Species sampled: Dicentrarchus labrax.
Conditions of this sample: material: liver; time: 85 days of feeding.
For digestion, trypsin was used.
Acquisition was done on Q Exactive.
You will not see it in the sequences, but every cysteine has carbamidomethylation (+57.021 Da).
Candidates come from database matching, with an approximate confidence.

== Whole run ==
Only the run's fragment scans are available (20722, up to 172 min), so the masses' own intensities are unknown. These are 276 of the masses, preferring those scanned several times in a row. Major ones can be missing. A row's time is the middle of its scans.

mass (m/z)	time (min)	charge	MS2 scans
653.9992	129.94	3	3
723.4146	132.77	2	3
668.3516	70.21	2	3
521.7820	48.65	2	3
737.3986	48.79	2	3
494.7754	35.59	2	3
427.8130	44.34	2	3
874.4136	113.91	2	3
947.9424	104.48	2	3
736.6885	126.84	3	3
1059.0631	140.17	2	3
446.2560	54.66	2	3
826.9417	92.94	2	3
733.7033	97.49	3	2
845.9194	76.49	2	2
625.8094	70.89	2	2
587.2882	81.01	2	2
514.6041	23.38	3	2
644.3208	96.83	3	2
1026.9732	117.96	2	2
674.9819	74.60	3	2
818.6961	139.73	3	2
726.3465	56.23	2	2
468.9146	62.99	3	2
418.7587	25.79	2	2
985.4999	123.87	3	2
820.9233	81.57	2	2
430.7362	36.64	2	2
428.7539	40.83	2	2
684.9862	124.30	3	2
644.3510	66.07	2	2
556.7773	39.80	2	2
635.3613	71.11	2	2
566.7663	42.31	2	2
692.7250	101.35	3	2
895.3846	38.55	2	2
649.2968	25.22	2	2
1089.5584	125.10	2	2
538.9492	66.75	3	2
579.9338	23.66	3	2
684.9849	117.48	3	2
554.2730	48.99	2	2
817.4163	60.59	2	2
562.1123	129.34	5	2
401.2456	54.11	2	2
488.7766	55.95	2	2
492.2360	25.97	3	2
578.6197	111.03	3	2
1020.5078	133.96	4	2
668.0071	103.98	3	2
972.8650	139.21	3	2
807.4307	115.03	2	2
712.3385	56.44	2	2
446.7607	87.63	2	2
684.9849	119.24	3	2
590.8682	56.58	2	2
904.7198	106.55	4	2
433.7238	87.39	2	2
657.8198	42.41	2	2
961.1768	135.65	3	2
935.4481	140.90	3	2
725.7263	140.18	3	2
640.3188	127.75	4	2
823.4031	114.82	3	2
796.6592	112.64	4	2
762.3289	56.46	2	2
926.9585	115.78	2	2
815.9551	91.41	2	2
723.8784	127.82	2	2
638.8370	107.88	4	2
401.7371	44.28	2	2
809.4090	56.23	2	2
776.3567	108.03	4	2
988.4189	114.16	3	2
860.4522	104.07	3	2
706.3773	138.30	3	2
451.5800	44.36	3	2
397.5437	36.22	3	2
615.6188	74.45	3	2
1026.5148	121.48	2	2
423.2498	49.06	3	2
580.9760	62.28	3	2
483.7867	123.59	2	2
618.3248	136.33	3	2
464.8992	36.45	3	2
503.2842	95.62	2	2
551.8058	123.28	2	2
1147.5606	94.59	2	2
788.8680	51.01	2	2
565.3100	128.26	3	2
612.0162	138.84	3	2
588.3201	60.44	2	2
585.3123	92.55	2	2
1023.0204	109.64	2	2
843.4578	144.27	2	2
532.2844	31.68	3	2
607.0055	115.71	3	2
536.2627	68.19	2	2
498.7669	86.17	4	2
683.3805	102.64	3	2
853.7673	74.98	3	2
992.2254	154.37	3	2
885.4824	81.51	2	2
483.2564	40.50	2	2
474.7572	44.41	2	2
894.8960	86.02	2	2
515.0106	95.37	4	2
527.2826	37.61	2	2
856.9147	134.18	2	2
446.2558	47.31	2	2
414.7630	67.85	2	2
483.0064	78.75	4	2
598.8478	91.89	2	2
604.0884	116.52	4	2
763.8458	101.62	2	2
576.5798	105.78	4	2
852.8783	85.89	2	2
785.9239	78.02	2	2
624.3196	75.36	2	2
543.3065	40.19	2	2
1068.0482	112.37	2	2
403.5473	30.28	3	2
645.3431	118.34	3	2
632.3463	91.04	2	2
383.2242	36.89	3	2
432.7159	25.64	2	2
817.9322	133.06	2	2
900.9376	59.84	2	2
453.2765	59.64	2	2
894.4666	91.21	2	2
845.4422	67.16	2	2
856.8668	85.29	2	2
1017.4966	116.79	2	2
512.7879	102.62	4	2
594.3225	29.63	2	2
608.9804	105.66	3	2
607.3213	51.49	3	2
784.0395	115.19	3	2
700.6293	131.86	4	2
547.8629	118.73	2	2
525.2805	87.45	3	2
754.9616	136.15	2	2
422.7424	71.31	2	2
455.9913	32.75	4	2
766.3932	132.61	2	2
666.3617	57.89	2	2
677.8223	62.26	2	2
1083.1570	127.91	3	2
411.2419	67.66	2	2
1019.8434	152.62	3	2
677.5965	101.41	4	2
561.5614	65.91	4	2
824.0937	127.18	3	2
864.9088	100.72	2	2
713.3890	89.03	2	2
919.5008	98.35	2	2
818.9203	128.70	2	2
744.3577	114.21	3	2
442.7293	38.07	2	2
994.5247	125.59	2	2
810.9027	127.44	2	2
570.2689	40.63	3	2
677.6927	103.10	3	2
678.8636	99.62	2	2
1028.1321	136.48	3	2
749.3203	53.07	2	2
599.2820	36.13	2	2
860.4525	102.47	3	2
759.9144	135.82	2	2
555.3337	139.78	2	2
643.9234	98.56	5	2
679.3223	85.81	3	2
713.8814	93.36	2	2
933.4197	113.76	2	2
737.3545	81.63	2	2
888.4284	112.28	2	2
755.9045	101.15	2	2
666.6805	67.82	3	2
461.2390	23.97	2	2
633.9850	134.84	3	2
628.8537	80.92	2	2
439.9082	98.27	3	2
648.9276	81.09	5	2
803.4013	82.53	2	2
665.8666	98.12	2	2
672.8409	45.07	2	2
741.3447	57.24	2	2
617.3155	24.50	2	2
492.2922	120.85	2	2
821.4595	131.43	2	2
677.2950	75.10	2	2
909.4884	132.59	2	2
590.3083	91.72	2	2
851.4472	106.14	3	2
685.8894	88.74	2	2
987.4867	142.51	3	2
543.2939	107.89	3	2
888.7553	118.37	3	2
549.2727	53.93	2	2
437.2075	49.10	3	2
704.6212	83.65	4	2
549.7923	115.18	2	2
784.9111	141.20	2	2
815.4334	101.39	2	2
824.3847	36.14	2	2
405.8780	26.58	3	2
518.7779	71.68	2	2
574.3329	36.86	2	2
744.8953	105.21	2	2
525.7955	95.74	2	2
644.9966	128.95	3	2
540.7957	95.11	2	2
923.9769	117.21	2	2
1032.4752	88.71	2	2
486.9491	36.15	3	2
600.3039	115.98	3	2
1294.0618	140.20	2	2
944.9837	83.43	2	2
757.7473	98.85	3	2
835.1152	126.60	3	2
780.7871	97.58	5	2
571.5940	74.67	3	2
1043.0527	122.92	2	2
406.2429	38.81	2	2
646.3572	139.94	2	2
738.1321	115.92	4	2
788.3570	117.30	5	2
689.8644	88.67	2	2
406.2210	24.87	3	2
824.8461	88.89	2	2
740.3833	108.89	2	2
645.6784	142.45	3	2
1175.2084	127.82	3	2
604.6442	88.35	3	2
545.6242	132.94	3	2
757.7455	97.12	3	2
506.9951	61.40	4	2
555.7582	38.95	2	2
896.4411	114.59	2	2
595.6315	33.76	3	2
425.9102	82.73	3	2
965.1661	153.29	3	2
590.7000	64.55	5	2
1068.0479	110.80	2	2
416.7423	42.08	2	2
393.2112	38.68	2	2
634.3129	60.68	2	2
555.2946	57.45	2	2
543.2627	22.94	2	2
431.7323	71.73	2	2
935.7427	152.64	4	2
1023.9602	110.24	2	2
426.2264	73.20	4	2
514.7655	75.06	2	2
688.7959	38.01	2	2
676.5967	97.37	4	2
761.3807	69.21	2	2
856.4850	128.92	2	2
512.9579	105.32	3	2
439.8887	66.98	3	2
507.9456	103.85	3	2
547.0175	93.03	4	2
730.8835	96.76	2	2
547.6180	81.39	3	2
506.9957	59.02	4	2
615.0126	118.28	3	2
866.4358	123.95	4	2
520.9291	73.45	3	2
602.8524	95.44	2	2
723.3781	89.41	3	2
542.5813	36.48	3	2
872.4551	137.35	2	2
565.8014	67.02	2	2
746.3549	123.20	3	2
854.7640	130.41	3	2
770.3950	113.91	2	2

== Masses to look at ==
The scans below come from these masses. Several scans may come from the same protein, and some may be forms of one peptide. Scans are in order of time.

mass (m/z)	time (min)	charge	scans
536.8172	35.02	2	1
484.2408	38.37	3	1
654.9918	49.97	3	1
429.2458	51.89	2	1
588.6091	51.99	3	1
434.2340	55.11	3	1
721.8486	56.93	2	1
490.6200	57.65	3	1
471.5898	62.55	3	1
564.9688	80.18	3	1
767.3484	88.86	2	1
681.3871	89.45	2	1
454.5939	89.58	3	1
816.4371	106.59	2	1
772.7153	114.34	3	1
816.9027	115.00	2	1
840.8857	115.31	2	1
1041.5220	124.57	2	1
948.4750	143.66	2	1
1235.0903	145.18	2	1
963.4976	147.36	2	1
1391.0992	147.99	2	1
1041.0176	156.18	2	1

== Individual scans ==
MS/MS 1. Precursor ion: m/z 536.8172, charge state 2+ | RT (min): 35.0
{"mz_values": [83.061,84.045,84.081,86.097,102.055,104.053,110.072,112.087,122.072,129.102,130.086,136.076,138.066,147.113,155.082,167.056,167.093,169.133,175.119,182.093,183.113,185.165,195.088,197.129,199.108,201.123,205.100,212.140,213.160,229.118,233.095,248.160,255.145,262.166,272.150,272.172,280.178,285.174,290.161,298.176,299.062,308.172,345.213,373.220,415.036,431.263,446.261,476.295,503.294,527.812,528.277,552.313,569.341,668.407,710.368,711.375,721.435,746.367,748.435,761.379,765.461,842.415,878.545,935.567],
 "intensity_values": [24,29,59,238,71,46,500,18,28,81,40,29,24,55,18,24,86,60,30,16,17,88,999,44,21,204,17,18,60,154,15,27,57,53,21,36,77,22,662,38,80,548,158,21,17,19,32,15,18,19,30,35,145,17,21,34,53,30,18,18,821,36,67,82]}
Interpreted peaks: 175.12 y(1), 272.17 y(2), 373.22 y(3), 569.34 y(5), 285.17 y(5)^2, 668.41 y(6), 765.46 y(7), 878.55 y(8), 935.57 y(9), 195.09 b(2), 308.17 b(3), 255.15 y(2)-NH3, 552.31 y(5)-NH3, 748.44 y(7)-NH3, 431.26 y(8)-NH3^2, 290.16 b(3)-H2O, 167.09 a(2), 280.18 a(3), 527.81 precursor-H2O^2, 169.13 PV-CO internal, 183.11 VT-H2O internal, 197.13 PV internal, 199.11 TP internal, 201.12 VT internal, 298.18 PVT internal, 86.10 imm. L/I, 110.07 imm. H, 112.09 imm. R-NH3
Peptide call: HGIPVPVTPR
Confidence: secure
From: Argininosuccinate synthase (ASS, A0A162BRL2)

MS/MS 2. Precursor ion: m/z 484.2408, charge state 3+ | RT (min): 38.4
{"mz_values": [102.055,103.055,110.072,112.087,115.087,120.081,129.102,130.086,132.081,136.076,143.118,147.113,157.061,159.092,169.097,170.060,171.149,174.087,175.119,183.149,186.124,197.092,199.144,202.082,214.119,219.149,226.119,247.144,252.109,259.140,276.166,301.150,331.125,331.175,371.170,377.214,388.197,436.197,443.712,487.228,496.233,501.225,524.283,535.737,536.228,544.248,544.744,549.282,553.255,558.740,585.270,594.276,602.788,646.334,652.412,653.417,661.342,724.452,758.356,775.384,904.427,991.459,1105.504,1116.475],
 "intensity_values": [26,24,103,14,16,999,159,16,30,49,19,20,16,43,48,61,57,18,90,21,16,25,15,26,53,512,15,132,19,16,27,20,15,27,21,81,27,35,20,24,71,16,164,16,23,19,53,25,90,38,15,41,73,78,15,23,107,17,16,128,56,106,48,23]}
Interpreted peaks: 175.12 y(1), 276.17 y(2), 377.21 y(3), 524.28 y(4), 661.34 y(5), 331.18 y(5)^2, 775.38 y(6), 388.20 y(6)^2, 904.43 y(7), 991.46 y(8), 496.23 y(8)^2, 1105.50 y(9), 553.26 y(9)^2, 602.79 y(10)^2, 247.14 b(2), 259.14 y(2)-NH3, 758.36 y(6)-NH3, 443.71 y(7)-H2O^2, 487.23 y(8)-H2O^2, 544.25 y(9)-H2O^2, 544.74 y(9)-NH3^2, 594.28 y(10)-NH3^2, 219.15 a(2), 171.15 VV-CO internal, 174.09 NS-CO internal, 186.12 VN-CO internal, 199.14 VV internal, 202.08 NS internal, 214.12 VN internal, 252.11 NH internal, 301.15 VNS internal, 331.13 NSE internal, 102.06 imm. E, 110.07 imm. H, 112.09 imm. R-NH3, 120.08 imm. F
Peptide call: FVVNSENHFTTR
Confidence: secure
From: Complement C3 (LOC127354389, A0A8C4HN87)

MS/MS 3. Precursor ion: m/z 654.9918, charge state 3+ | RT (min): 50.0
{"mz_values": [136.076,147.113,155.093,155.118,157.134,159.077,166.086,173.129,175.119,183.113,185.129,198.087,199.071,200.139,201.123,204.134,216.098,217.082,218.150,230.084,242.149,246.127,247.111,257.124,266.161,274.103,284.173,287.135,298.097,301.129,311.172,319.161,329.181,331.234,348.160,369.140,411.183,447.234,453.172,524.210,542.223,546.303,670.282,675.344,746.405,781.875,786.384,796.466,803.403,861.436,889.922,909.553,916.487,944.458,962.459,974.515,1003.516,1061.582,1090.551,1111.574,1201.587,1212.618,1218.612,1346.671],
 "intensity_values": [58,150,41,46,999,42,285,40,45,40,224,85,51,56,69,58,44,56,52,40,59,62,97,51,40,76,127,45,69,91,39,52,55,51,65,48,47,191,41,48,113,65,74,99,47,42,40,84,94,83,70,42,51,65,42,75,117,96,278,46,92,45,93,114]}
Interpreted peaks: -
Peptide call: not identified

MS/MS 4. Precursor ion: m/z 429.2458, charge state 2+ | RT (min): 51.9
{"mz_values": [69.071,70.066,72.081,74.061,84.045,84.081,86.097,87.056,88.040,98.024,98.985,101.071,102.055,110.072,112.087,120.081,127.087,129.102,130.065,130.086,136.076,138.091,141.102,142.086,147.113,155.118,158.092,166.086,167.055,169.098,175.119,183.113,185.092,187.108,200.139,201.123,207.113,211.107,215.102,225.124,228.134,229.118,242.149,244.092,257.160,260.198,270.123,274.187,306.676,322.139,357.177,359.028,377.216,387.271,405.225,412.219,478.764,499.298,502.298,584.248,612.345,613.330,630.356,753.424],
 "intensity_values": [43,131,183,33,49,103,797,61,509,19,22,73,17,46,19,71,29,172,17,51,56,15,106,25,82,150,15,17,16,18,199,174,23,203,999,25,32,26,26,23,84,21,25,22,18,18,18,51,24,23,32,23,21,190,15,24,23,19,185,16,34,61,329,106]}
Interpreted peaks: 175.12 y(1), 274.19 y(2), 387.27 y(3), 502.30 y(4), 630.36 y(5), 228.13 b(2), 158.09 y(1)-NH3, 257.16 y(2)-NH3, 612.35 y(5)-H2O, 613.33 y(5)-NH3, 306.68 y(5)-H2O^2, 211.11 b(2)-NH3, 87.06 a(1), 200.14 a(2), 201.12 DL-CO internal, 229.12 DL internal, 242.15 IQ internal, 244.09 QD internal, 357.18 IQD internal, 72.08 imm. V, 84.05 imm. Q-NH3, 86.10 imm. L/I, 88.04 imm. D, 101.07 imm. Q, 112.09 imm. R-NH3
Peptide call: NIQDLVR
Confidence: favoured
Alternatives: NLQDLVR (outside chance)
From: Complement C3 (LOC127354389, A0A8C4HN87)

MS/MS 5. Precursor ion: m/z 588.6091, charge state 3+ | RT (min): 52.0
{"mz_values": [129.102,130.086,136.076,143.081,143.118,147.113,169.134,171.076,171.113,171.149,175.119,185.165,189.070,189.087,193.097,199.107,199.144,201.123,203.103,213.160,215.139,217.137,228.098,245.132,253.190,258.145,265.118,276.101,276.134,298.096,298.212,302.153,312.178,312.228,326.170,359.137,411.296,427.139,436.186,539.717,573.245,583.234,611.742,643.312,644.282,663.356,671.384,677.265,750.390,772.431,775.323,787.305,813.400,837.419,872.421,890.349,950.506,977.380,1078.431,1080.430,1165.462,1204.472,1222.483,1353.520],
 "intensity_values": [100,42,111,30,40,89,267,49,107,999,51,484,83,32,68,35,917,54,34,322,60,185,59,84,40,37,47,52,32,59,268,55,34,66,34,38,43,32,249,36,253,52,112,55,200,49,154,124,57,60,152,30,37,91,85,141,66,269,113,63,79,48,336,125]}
Interpreted peaks: 147.11 y(1), 436.19 y(3), 573.25 y(4), 644.28 y(5), 775.32 y(6), 890.35 y(7), 977.38 y(8), 1078.43 y(9), 539.72 y(9)^2, 1165.46 y(10), 583.23 y(10)^2, 1222.48 y(11), 611.74 y(11)^2, 1353.52 y(12), 677.27 y(12)^2, 199.14 b(2), 298.21 b(3), 411.30 b(4), 129.10 y(1)-H2O, 130.09 y(1)-NH3, 258.15 y(2)-H2O, 1204.47 y(11)-H2O, 171.15 a(2), 171.08 ST-H2O internal, 185.17 VL-CO internal, 189.07 MG internal, 189.09 ST internal, 213.16 VL internal, 217.14 LM-CO internal, 245.13 LM internal, 276.10 MGS internal, 298.10 HC internal, 302.15 LMG internal, 312.23 VVL internal, 427.14 HCE internal
Peptide call: VVVLMGSTSDMAHCEK
Confidence: secure
From: PurE domain-containing protein (paics, A0A8C4F1X2)

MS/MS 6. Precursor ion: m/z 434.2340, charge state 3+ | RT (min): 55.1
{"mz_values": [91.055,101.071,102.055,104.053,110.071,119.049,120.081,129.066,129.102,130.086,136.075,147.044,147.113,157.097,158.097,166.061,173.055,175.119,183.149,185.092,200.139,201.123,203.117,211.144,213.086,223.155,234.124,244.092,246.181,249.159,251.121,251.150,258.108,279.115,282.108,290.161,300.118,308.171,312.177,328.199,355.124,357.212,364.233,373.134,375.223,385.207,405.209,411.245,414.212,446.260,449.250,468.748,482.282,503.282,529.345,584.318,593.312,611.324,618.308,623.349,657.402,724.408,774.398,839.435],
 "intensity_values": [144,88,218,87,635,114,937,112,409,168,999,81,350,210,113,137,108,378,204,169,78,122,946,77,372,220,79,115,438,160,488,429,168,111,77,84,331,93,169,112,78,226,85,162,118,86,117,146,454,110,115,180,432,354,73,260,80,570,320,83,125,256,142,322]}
Interpreted peaks: 147.11 y(1), 246.18 y(2), 375.22 y(3), 446.26 y(4), 503.28 y(5), 618.31 y(6), 774.40 y(8), 414.21 b(3), 584.32 b(5), 129.10 y(1)-H2O, 130.09 y(1)-NH3, 357.21 y(3)-H2O, 249.16 a(2), 244.09 DGA internal, 258.11 GAE internal, 308.17 HIG internal, 364.23 IHI internal, 373.13 DGAE internal, 385.21 IGVD internal, 102.06 imm. E, 110.07 imm. H, 136.08 imm. Y
Peptide call: YIHIGVDGAEVK
Confidence: secure
From: Complement C3 (LOC127354389, A0A8C4HN87)
Another precursor seems to contribute: FMSPDIEAVHR [z=3] - 175.12 y(1), 279.12 b(2), 312.18 y(2), 411.25 y(3), 482.28 y(4), 611.32 y(5), 724.41 y(6), 839.44 y(7)

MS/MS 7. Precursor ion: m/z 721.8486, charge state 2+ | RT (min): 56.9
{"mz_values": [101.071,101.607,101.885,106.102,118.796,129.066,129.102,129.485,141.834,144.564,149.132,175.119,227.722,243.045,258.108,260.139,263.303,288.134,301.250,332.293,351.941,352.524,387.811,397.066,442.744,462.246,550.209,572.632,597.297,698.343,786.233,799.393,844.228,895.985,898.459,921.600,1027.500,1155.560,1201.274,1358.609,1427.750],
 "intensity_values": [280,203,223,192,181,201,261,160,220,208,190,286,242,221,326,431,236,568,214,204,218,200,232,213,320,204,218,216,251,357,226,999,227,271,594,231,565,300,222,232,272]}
Interpreted peaks: 175.12 y(1), 597.30 y(5), 698.34 y(6), 799.39 y(7), 898.46 y(8), 1027.50 y(9), 1155.56 y(10), 288.13 b(2), 260.14 a(2), 101.07 imm. Q
Peptide call: TWQEVTTSTAYR
Confidence: secure
From: Tumor protein D52 (tpd52, A0A8C4HPR2)

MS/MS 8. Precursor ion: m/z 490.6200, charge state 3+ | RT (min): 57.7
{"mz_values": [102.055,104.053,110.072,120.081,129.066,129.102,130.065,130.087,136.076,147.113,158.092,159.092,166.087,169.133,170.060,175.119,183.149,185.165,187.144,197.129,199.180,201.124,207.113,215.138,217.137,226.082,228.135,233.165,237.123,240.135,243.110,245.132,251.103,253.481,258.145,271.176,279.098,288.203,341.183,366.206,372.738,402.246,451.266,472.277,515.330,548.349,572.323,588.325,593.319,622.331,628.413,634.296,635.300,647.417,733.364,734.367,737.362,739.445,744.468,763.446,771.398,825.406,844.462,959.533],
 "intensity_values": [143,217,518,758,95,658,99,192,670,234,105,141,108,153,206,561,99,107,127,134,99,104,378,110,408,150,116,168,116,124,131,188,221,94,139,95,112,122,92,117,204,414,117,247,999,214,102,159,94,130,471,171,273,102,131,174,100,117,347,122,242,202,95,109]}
Interpreted peaks: 175.12 y(1), 288.20 y(2), 402.25 y(3), 515.33 y(4), 628.41 y(5), 258.15 b(2), 472.28 b(4), 158.09 y(1)-NH3, 271.18 y(2)-NH3, 739.45 y(6)-NH3, 240.14 b(2)-H2O, 341.18 b(3)-H2O, 825.41 b(7)-NH3, 102.06 imm. E
Peptide call: KETLQNQLINIR
Confidence: secure
From: Pleckstrin homology domain containing, family A member 6 (A0A8P4GAD5)

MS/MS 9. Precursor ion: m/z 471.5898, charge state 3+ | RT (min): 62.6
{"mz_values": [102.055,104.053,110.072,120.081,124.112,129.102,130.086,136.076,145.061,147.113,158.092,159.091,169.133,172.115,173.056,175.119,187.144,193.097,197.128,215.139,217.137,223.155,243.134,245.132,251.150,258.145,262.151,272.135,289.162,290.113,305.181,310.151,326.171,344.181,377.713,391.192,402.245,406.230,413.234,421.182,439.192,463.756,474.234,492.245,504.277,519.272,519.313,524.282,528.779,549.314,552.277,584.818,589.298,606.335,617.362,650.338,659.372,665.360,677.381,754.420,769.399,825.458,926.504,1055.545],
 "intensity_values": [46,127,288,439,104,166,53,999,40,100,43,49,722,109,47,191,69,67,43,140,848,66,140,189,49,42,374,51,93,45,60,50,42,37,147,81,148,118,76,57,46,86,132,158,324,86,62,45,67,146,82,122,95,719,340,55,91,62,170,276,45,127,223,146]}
Interpreted peaks: 175.12 y(1), 262.15 y(2), 391.19 y(3), 504.28 y(4), 617.36 y(5), 754.42 y(6), 377.71 y(6)^2, 825.46 y(7), 413.23 y(7)^2, 926.50 y(8), 463.76 y(8)^2, 1055.55 y(9), 584.82 y(10)^2, 650.34 y(11)^2, 245.13 b(2), 158.09 y(1)-NH3, 519.27 y(9)-H2O^2, 217.14 a(2), 215.14 IE-CO internal, 223.16 HI-CO internal, 243.13 IE internal, 251.15 HI internal, 310.15 TAH internal, 326.17 IET-H2O internal, 344.18 IET internal, 439.19 ETAH internal, 102.06 imm. E, 104.05 imm. M, 110.07 imm. H
Peptide call: IMIETAHIIESR
Confidence: secure
From: Aldehyde dehydrogenase 9 family, member A1b (A0A8P4KI66)

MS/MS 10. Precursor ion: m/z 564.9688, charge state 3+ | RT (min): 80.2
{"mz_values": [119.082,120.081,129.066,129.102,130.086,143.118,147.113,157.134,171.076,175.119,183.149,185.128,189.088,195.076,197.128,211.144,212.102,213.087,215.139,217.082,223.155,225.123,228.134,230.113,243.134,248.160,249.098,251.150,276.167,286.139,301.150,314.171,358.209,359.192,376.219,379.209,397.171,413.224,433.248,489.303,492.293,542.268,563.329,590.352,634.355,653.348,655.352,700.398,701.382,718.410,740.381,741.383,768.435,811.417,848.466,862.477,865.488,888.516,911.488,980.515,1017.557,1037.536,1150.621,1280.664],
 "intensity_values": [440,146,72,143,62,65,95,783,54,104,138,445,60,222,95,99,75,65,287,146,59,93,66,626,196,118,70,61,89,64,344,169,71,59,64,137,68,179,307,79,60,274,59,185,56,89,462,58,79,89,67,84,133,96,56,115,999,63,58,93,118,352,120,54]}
Interpreted peaks: 175.12 y(1), 276.17 y(2), 413.22 y(3), 542.27 y(4), 655.35 y(5), 768.44 y(6), 865.49 y(7), 433.25 y(7)^2, 980.52 y(8), 1037.54 y(9), 1150.62 y(10), 230.11 b(2), 301.15 b(3), 1280.66 b(12), 848.47 y(7)-NH3, 212.10 b(2)-H2O, 213.09 b(2)-NH3, 157.13 AI-CO internal, 183.15 PL-CO internal, 185.13 AI internal, 211.14 PL internal, 215.14 IE-CO internal, 225.12 IE-H2O internal, 243.13 IE internal, 286.14 IGD internal, 314.17 AIE internal
Peptide call: TQAIEIGDPLLEHTR
Confidence: secure
From: Aldehyde dehydrogenase 9 family, member A1b (A0A8P4KI66)

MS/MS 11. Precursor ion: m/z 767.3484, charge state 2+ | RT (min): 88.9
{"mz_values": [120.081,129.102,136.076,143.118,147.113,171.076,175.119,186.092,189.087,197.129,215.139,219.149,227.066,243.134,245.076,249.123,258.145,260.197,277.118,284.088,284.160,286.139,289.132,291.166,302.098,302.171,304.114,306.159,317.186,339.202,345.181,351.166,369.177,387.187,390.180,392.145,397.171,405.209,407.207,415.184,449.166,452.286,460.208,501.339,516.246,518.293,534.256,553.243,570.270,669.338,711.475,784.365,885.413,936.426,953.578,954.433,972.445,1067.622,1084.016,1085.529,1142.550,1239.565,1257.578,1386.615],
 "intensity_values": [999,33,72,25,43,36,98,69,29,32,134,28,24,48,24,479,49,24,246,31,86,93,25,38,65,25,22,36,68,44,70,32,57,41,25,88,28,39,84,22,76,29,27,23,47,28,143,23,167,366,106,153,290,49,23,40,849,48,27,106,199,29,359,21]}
Interpreted peaks: 175.12 y(1), 306.16 y(2), 407.21 y(3), 570.27 y(4), 669.34 y(5), 784.37 y(6), 885.41 y(7), 972.45 y(8), 1085.53 y(9), 1142.55 y(10), 1257.58 y(11), 1386.62 y(12), 277.12 b(2), 392.15 b(3), 449.17 b(4), 289.13 y(2)-NH3, 390.18 y(3)-NH3, 553.24 y(4)-NH3, 954.43 y(8)-H2O, 1239.57 y(11)-H2O, 249.12 a(2), 227.07 ED-H2O internal, 245.08 ED internal, 258.15 GLS internal, 284.09 EDG-H2O internal, 286.14 DGL internal, 302.10 EDG internal, 304.11 STD internal, 415.18 EDGL internal, 120.08 imm. F, 136.08 imm. Y
Peptide call: FEDGLSTDVYTMR
Confidence: secure
From: Complement C3 (LOC127354389, A0A8C4HN87)
Another precursor seems to contribute: STLYNNQPIQLLK [z=2] - 147.11 y(1), 189.09 b(2), 260.20 y(2), 302.17 b(3), 501.34 y(4), 711.48 y(6), 953.58 y(8), 1067.62 y(9)

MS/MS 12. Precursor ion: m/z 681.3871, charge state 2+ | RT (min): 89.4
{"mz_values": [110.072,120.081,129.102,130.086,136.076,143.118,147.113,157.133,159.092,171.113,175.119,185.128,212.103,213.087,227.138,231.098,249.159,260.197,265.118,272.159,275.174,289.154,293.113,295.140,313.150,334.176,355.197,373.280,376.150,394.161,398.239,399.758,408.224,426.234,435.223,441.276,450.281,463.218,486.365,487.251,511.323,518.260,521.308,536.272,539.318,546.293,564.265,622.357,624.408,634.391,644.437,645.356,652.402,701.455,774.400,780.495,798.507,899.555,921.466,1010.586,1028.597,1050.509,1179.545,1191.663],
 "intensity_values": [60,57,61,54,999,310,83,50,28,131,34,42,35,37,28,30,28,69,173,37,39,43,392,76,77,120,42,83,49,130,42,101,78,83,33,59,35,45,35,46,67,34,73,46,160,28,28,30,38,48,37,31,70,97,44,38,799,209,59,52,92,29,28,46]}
Interpreted peaks: 147.11 y(1), 260.20 y(2), 373.28 y(3), 486.37 y(4), 644.44 y(6), 701.46 y(7), 798.51 y(8), 399.76 y(8)^2, 899.56 y(9), 450.28 y(9)^2, 1028.60 y(10), 1191.66 y(11), 171.11 b(2), 334.18 b(3), 463.22 b(4), 564.27 b(5), 129.10 y(1)-H2O, 130.09 y(1)-NH3, 780.50 y(8)-H2O, 441.28 y(9)-H2O^2, 1010.59 y(10)-H2O, 143.12 a(2), 435.22 a(4), 536.27 a(5), 212.10 PGG internal, 213.09 ET-H2O internal, 231.10 ET internal, 265.12 YE-CO internal, 272.16 GTI internal, 293.11 YE internal, 313.15 TPGG internal, 376.15 YET-H2O internal, 394.16 YET internal, 426.23 PGGTI internal, 539.32 PGGTIL internal, 136.08 imm. Y
Peptide call: GIYETPGGTILLK
Confidence: secure
From: Argininosuccinate synthase (ASS, A0A162BRL2)
Another precursor seems to contribute: IAEEFEVELER [z=2] - 175.12 y(1), 185.13 b(2), 645.36 y(5), 774.40 y(6), 921.47 y(7), 1050.51 y(8), 1179.55 y(9)

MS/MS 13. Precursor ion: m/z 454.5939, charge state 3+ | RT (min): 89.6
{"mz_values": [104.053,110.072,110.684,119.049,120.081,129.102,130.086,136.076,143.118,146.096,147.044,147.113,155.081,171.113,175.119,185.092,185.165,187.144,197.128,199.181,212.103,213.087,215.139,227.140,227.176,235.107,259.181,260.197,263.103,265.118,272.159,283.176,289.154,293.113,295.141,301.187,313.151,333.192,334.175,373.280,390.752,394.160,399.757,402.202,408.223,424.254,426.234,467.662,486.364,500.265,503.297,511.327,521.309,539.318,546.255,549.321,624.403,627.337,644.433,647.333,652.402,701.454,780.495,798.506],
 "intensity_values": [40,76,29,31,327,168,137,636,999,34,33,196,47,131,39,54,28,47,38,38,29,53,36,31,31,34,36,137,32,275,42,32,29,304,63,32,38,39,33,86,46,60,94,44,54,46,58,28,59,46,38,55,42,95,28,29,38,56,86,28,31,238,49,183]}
The same neutral mass as scan 12, in a different charge state and at about the same time. The peaks in common include scan 12's y(1), y(2), y(3), y(4), y(6), y(7), y(8) and y(8)^2.
Interpreted peaks: 147.11 y(1), 260.20 y(2), 373.28 y(3), 187.14 y(3)^2, 486.36 y(4), 644.43 y(6), 701.45 y(7), 798.51 y(8), 399.76 y(8)^2, 171.11 b(2), 334.18 b(3), 129.10 y(1)-H2O, 130.09 y(1)-NH3, 780.50 y(8)-H2O, 390.75 y(8)-H2O^2, 546.26 b(5)-H2O, 143.12 a(2), 155.08 PG internal, 197.13 TI-H2O internal, 199.18 IL-CO internal, 212.10 PGG internal, 215.14 TI internal, 227.18 IL internal, 265.12 YE-CO internal, 272.16 GTI internal, 293.11 YE internal, 313.15 TPGG internal, 394.16 YET internal, 426.23 PGGTI internal, 539.32 PGGTIL internal, 136.08 imm. Y
Peptide call: GIYETPGGTILLK
Confidence: secure
From: Argininosuccinate synthase (ASS, A0A162BRL2)

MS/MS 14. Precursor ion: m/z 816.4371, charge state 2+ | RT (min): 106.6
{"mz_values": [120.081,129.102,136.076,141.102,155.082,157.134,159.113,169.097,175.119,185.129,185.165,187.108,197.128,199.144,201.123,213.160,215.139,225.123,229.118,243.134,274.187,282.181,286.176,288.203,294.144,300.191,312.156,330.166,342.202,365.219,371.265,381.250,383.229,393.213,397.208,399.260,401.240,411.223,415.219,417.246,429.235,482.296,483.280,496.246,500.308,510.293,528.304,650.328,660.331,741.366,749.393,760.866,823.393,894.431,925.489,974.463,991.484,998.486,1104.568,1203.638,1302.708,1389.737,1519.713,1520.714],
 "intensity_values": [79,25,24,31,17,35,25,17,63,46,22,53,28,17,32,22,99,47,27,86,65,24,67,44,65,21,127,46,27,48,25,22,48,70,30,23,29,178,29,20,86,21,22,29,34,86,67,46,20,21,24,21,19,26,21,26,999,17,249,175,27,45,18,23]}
Interpreted peaks: 175.12 y(1), 288.20 y(2), 417.25 y(3), 660.33 y(5), 823.39 y(6), 894.43 y(7), 991.48 y(8), 496.25 y(8)^2, 1104.57 y(9), 1203.64 y(10), 1302.71 y(11), 1389.74 y(12), 243.13 b(2), 330.17 b(3), 429.24 b(4), 528.30 b(5), 974.46 y(8)-NH3, 225.12 b(2)-H2O, 312.16 b(3)-H2O, 411.22 b(4)-H2O, 510.29 b(5)-H2O, 215.14 a(2), 401.24 a(4), 500.31 a(5), 141.10 PA-CO internal, 159.11 SV-CO internal, 169.10 PA internal, 185.17 VI-CO internal, 187.11 SV internal, 199.14 VV internal, 201.12 LS internal, 213.16 VI internal, 282.18 IPA internal, 286.18 SVV internal, 300.19 LSV internal, 381.25 VIPA internal, 399.26 LSVV internal, 136.08 imm. Y
Peptide call: ELSVVIPAYNEELR
Confidence: secure
From: dolichyl-phosphate beta-glucosyltransferase (A0A8C4E2J0)

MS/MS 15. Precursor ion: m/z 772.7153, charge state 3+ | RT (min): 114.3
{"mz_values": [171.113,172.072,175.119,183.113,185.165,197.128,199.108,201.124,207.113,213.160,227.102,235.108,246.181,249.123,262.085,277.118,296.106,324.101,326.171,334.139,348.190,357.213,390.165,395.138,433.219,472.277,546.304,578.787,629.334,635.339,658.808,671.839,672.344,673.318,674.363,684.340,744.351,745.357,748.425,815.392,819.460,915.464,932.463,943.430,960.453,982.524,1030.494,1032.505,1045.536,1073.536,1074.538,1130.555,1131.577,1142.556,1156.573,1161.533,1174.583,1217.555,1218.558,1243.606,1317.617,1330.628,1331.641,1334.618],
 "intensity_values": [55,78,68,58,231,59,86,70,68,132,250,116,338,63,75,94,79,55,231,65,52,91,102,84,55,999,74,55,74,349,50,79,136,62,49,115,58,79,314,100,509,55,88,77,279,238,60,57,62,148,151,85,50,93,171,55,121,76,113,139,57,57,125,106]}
Interpreted peaks: 246.18 y(2), 472.28 y(4), 635.34 y(5), 748.43 y(6), 819.46 y(7), 982.52 y(8), 1142.56 y(9), 1243.61 y(10), 172.07 b(2), 684.34 b(6), 960.45 b(8), 1073.54 b(9), 1174.58 b(10), 1334.62 b(11), 357.21 y(3)-H2O, 943.43 b(8)-NH3, 1156.57 b(10)-H2O, 578.79 b(10)-H2O^2, 658.81 b(11)-H2O^2, 932.46 a(8), 1045.54 a(9), 199.11 PE-CO internal, 207.11 YA-CO internal, 227.10 PE internal, 235.11 YA internal, 249.12 FE-CO internal, 262.09 TC internal, 277.12 FE internal, 296.11 CY-CO internal, 324.10 CY internal, 326.17 PEV internal, 348.19 YAL internal, 390.17 YPE internal, 395.14 CYA internal, 433.22 RFE internal, 546.30 IRFE internal, 1074.54 b(9) 13C
Peptide call: GNDQIRFELTCYALYPEVK
Confidence: secure
From: Argininosuccinate synthase (ASS, A0A162BRL2)

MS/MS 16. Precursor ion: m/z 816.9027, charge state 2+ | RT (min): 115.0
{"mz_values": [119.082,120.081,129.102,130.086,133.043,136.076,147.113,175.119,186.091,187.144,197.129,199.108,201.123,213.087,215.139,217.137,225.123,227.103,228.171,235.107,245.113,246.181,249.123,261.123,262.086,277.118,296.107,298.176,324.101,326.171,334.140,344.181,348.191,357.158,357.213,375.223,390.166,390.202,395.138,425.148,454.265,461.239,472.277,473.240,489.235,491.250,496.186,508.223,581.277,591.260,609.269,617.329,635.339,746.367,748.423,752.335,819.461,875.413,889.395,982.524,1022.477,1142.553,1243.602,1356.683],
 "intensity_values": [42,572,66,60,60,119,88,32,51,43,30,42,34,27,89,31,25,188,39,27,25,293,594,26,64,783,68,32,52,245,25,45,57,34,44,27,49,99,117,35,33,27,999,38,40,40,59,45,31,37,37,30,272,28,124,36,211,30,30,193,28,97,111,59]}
Compared with scan 15, the neutral mass is about 683.33 Da lighter. Shared peaks include scan 15's y(2), y(4), y(5), y(6), y(7), y(8), y(9) and y(10). Moved by the same mass: scan 15's b(8) to 277.12 (b(2) here), b(9) to 390.20 (b(3) here), b(10) to 491.25 (b(4) here).
Interpreted peaks: 147.11 y(1), 246.18 y(2), 375.22 y(3), 472.28 y(4), 635.34 y(5), 748.42 y(6), 819.46 y(7), 982.52 y(8), 1142.55 y(9), 1243.60 y(10), 1356.68 y(11), 277.12 b(2), 390.20 b(3), 491.25 b(4), 129.10 y(1)-H2O, 130.09 y(1)-NH3, 228.17 y(2)-H2O, 357.21 y(3)-H2O, 454.27 y(4)-H2O, 617.33 y(5)-H2O, 473.24 b(4)-H2O, 249.12 a(2), 187.14 LT-CO internal, 197.13 LT-H2O internal, 199.11 PE-CO internal, 215.14 LT internal, 227.10 PE internal, 235.11 YA internal, 261.12 YP internal, 262.09 TC internal, 296.11 CY-CO internal, 324.10 CY internal, 326.17 PEV internal, 344.18 ELT internal, 348.19 YAL internal, 390.17 YPE internal, 395.14 CYA internal, 425.15 TCY internal, 489.24 YPEV internal, 496.19 TCYA internal, 508.22 CYAL internal, 120.08 imm. F, 133.04 imm. C(cam), 136.08 imm. Y
Peptide call: FELTCYALYPEVK
Confidence: secure
From: Argininosuccinate synthase (ASS, A0A162BRL2)

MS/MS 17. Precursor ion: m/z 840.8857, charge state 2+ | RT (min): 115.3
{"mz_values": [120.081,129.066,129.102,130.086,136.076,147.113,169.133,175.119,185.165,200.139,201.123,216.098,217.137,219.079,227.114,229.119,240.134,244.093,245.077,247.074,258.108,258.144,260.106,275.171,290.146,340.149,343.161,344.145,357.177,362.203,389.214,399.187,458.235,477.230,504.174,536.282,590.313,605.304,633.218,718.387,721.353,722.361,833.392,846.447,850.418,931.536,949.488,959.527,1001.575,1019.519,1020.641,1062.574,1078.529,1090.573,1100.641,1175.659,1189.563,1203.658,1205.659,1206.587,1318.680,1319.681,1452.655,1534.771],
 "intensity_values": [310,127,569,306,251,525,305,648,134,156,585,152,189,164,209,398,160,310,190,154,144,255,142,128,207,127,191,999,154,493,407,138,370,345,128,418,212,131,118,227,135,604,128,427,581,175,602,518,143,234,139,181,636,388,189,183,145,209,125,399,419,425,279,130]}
Interpreted peaks: 175.12 y(1), 290.15 y(2), 389.21 y(3), 536.28 y(4), 722.36 y(5), 850.42 y(6), 949.49 y(7), 1078.53 y(8), 1206.59 y(9), 1452.66 y(11), 229.12 b(2), 344.15 b(3), 833.39 y(6)-NH3, 1189.56 y(9)-NH3, 201.12 a(2), 357.18 QEV internal, 504.17 EDMQ internal, 120.08 imm. F
Peptide call: VEDMQEVQWFVDR
Confidence: secure
From: Citramalyl-CoA lyase, mitochondrial (clybl, A0A8C4GLM9)
Another precursor seems to contribute: SRVDFLQLMIDSQK [z=2] - 147.11 y(1), 275.17 y(2), 362.20 y(3), 458.24 b(4), 477.23 y(4), 590.31 y(5), 605.30 b(5), 718.39 b(6), 721.35 y(6), 846.45 b(7), 959.53 b(8), 1090.57 b(9), 1203.66 b(10), 1318.68 b(11)

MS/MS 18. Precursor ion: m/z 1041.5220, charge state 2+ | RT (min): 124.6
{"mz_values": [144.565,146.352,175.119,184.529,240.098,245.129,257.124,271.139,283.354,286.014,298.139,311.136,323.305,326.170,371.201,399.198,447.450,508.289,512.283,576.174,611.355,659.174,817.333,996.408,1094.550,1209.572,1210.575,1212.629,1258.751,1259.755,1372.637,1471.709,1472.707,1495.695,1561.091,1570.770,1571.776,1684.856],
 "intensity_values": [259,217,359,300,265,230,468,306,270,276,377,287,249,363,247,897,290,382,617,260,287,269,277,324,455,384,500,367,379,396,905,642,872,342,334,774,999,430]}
Interpreted peaks: 175.12 y(1), 508.29 y(4), 1094.55 y(9), 1209.57 y(10), 1372.64 y(11), 1471.71 y(12), 1570.77 y(13), 257.12 b(3), 399.20 b(5), 512.28 b(6), 611.36 b(7), 240.10 b(3)-NH3, 311.14 b(4)-NH3, 371.20 a(5), 271.14 AQA internal, 1210.58 y(10) 13C, 1472.71 y(12) 13C, 1571.78 y(13) 13C
Peptide call: GAQAAIVVYDITNEESFVR
Confidence: probable
From: a variant or close relative of small monomeric GTPase (RAB5C, E6ZHD9)

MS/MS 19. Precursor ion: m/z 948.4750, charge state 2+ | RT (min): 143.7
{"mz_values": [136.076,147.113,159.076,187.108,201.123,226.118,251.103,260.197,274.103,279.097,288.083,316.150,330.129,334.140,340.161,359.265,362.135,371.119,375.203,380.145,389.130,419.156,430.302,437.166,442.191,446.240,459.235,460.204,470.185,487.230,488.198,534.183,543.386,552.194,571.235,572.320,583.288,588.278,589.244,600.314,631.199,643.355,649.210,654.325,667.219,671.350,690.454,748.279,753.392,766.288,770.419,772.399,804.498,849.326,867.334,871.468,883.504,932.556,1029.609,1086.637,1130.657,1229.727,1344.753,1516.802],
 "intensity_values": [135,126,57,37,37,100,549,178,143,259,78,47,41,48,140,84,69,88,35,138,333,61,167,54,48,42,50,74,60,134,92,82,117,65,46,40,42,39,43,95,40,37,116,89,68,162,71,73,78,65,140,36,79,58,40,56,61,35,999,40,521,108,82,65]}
Interpreted peaks: 147.11 y(1), 260.20 y(2), 359.27 y(3), 430.30 y(4), 543.39 y(5), 690.45 y(6), 804.50 y(7), 932.56 y(8), 1029.61 y(9), 1130.66 y(10), 1229.73 y(11), 1344.75 y(12), 1516.80 y(14), 279.10 b(2), 380.15 b(3), 437.17 b(4), 552.19 b(5), 667.22 b(6), 766.29 b(7), 867.33 b(8), 362.14 b(3)-H2O, 419.16 b(4)-H2O, 534.18 b(5)-H2O, 649.21 b(6)-H2O, 748.28 b(7)-H2O, 849.33 b(8)-H2O, 251.10 a(2), 159.08 TG internal, 201.12 VT internal, 226.12 PQ internal, 274.10 TGD internal, 288.08 GDD internal, 316.15 DVT internal, 330.13 DDV internal, 340.16 PQN internal, 375.20 NFL internal, 389.13 TGDD internal, 446.24 NFLA internal, 487.23 PQNF internal, 600.31 PQNFL internal, 671.35 PQNFLA internal, 136.08 imm. Y
Peptide call: DYTGDDVTPQNFLAVLK
Confidence: secure
From: Legumain (lgmn, A0A8C4EJ17)

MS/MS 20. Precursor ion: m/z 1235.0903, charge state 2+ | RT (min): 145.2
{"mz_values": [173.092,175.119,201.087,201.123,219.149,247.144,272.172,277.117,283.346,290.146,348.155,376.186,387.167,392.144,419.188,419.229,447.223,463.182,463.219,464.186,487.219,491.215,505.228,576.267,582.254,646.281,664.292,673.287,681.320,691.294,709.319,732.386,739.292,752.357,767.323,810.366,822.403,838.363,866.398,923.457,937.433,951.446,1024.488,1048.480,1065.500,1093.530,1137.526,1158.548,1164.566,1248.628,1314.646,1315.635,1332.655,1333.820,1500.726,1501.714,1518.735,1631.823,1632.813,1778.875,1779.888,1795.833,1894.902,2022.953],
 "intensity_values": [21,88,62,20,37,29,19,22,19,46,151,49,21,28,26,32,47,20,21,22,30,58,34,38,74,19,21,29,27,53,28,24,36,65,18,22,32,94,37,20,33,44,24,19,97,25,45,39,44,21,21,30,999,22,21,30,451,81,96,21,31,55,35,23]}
Interpreted peaks: 175.12 y(1), 290.15 y(2), 419.19 y(3), 582.25 y(4), 681.32 y(5), 752.36 y(6), 866.40 y(7), 937.43 y(8), 1065.50 y(9), 1164.57 y(10), 1332.66 y(12), 1518.74 y(13), 1631.82 y(14), 1778.88 y(15), 2022.95 y(17), 201.09 b(2), 348.16 b(3), 447.22 b(4), 576.27 b(5), 691.29 b(6), 838.36 b(7), 951.45 b(8), 1137.53 b(9), 664.29 y(5)-NH3, 1314.65 y(12)-H2O, 1315.64 y(12)-NH3, 1500.73 y(13)-H2O, 1501.71 y(13)-NH3, 673.29 b(6)-H2O, 173.09 a(2), 419.23 a(4), 810.37 a(7), 923.46 a(8), 219.15 FV-CO internal, 247.14 FV internal, 277.12 EF internal, 376.19 EFV internal, 392.14 EDF internal, 463.22 AVYE internal, 491.22 FVED internal, 505.23 EFVE internal, 1632.81 y(14) 13C, 1779.89 y(15) 13C
Peptide call: AEFVEDFIWPAVQANAVYEDR
Confidence: secure
From: Argininosuccinate synthase (ASS, A0A162BRL2)

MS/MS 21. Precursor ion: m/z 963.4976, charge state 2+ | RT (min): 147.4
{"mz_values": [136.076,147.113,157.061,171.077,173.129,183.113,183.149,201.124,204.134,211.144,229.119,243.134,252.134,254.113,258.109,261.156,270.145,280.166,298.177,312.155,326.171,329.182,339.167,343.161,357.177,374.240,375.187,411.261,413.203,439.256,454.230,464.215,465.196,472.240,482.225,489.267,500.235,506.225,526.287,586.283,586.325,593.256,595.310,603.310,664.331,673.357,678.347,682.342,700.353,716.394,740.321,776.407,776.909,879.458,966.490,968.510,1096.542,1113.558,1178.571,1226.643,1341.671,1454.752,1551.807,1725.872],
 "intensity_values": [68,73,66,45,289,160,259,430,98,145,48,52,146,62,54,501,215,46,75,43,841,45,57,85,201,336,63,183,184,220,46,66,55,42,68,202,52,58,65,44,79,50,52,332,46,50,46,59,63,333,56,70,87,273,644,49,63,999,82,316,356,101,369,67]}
Interpreted peaks: 147.11 y(1), 204.13 y(2), 261.16 y(3), 374.24 y(4), 489.27 y(5), 603.31 y(6), 716.39 y(7), 879.46 y(8), 966.49 y(9), 1113.56 y(10), 1226.64 y(11), 1341.67 y(12), 1454.75 y(13), 1551.81 y(14), 776.41 y(14)^2, 1725.87 y(16), 201.12 b(2), 375.19 b(4), 472.24 b(5), 700.35 b(7), 586.28 y(6)-NH3, 1096.54 y(10)-NH3, 183.11 b(2)-H2O, 270.15 b(3)-H2O, 357.18 b(4)-H2O, 454.23 b(5)-H2O, 682.34 b(7)-H2O, 173.13 a(2), 183.15 PL-CO internal, 211.14 PL internal, 229.12 LD internal, 280.17 SPL-H2O internal, 298.18 SPL internal, 326.17 PLD internal, 343.16 LND internal, 413.20 SPLD internal, 439.26 PLDI internal, 506.23 YLND internal, 586.33 PLDIF internal, 673.36 PLDIFS internal, 136.08 imm. Y, 776.91 y(14)^2 13C
Peptide call: VTSSPLDIFSYLNDIGGK
Confidence: secure
From: Argininosuccinate synthase (ASS, A0A162BRL2)

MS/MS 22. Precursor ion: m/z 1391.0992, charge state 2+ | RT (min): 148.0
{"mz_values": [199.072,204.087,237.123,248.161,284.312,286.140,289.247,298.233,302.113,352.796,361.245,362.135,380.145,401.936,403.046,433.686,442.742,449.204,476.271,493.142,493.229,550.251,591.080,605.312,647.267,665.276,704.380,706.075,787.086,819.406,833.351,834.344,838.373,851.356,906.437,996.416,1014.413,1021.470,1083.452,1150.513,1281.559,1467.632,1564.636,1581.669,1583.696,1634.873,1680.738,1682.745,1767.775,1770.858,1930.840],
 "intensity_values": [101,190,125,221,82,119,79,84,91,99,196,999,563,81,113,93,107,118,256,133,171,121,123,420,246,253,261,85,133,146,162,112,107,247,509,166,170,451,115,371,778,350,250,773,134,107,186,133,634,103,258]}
Interpreted peaks: 248.16 y(2), 361.25 y(3), 476.27 y(4), 605.31 y(5), 704.38 y(6), 819.41 y(7), 906.44 y(8), 1021.47 y(9), 1150.51 y(10), 1281.56 y(11), 1467.63 y(12), 1581.67 y(13), 1680.74 y(14), 1767.78 y(15), 1930.84 y(16), 380.15 b(3), 493.23 b(4), 550.25 b(5), 665.28 b(6), 851.36 b(7), 1014.41 b(8), 1564.64 y(13)-NH3, 199.07 b(2)-H2O, 362.14 b(3)-H2O, 647.27 b(6)-H2O, 833.35 b(7)-H2O, 996.42 b(8)-H2O, 1083.45 b(9)-H2O, 286.14 LGD internal, 302.11 DW internal, 449.20 YLGD internal
Peptide call: DTYLGDWYSVNWMEDSDVEDLTK
Confidence: secure
From: Legumain (lgmn, A0A8C4EJ17)

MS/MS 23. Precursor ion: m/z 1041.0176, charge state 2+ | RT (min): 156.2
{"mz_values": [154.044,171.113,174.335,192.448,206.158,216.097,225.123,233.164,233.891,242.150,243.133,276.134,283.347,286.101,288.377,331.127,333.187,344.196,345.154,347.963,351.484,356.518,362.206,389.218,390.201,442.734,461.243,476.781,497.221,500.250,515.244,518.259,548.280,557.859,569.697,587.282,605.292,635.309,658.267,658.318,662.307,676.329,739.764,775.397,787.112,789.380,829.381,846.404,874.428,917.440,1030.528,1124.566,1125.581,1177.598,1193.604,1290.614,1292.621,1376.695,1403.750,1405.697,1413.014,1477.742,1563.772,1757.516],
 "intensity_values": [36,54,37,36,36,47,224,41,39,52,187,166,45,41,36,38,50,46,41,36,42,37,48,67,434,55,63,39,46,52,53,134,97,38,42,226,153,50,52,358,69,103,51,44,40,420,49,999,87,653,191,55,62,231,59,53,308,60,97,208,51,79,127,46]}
Interpreted peaks: 333.19 y(3), 461.24 y(5), 548.28 y(6), 635.31 y(7), 789.38 y(9), 846.40 y(10), 917.44 y(11), 1030.53 y(12), 1177.60 y(13), 1292.62 y(14), 1405.70 y(15), 1563.77 y(17), 243.13 b(2), 390.20 b(3), 518.26 b(4), 605.29 b(5), 676.33 b(6), 829.38 y(10)-NH3, 225.12 b(2)-H2O, 500.25 b(4)-H2O, 587.28 b(5)-H2O, 658.32 b(6)-H2O, 362.21 a(3), 216.10 QS internal, 242.15 LAG internal, 276.13 FQ internal, 389.22 LFQ internal
Peptide call: [Acetyl]-SLFQSALDFLAGPGSSGAASR
Confidence: secure
From: Cyclin-G-associated kinase (gak, A0A8P4G3Q3)

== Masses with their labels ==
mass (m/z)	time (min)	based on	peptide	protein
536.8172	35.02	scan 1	HGIPVPVTPR	ASS
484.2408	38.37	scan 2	FVVNSENHFTTR	Complement C3 (A0A8C4HN87)
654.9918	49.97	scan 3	unlabelled	-
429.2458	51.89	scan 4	NIQDLVR (I or L uncertain)	Complement C3 (A0A8C4HN87)
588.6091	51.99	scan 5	VVVLMGSTSDMAHCEK	paics
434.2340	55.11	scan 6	YIHIGVDGAEVK	Complement C3 (A0A8C4HN87)
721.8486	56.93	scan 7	TWQEVTTSTAYR	tpd52
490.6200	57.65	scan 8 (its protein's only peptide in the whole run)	KETLQNQLINIR	Pleckstrin homology domain containing, family A member 6 (A0A8P4GAD5) (rests on one peptide)
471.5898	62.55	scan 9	IMIETAHIIESR	Aldehyde dehydrogenase 9 family, member A1b (A0A8P4KI66)
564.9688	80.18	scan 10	TQAIEIGDPLLEHTR	Aldehyde dehydrogenase 9 family, member A1b (A0A8P4KI66)
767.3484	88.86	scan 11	FEDGLSTDVYTMR	Complement C3 (A0A8C4HN87)
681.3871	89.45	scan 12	GIYETPGGTILLK	ASS
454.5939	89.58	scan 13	GIYETPGGTILLK	ASS
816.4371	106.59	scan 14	ELSVVIPAYNEELR	dolichyl-phosphate beta-glucosyltransferase (A0A8C4E2J0)
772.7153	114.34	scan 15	GNDQIRFELTCYALYPEVK	ASS
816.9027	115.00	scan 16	FELTCYALYPEVK	ASS
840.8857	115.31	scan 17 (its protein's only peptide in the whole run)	VEDMQEVQWFVDR	clybl (rests on one peptide)
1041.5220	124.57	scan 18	GAQAAIVVYDITNEESFVR	a variant or close relative of RAB5C
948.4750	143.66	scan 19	DYTGDDVTPQNFLAVLK	lgmn
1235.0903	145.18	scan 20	AEFVEDFIWPAVQANAVYEDR	ASS
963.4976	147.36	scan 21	VTSSPLDIFSYLNDIGGK	ASS
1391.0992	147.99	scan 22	DTYLGDWYSVNWMEDSDVEDLTK	lgmn
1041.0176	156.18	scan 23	[Acetyl]-SLFQSALDFLAGPGSSGAASR	gak

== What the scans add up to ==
- Scans 1, 12, 13, 15, 16, 20 and 21: 6 peptides of Argininosuccinate synthase (ASS, A0A162BRL2). These scans cover residues 66-86, 122-140, 167-176, 243-260 and 280-292 of its 413 residues.
- Scans 2, 4, 6 and 11: 4 peptides of Complement C3 (LOC127354389, A0A8C4HN87). These scans cover residues 316-322, 453-464, 1286-1297 and 1527-1539 of its 1641 residues.
- Scans 9 and 10: 2 peptides of Aldehyde dehydrogenase 9 family, member A1b (A0A8P4KI66). These scans cover residues 99-110 and 364-378 of its 546 residues.
- Scans 19 and 22: 2 peptides of Legumain (lgmn, A0A8C4EJ17). These scans cover residues 103-119 and 226-248 of its 428 residues.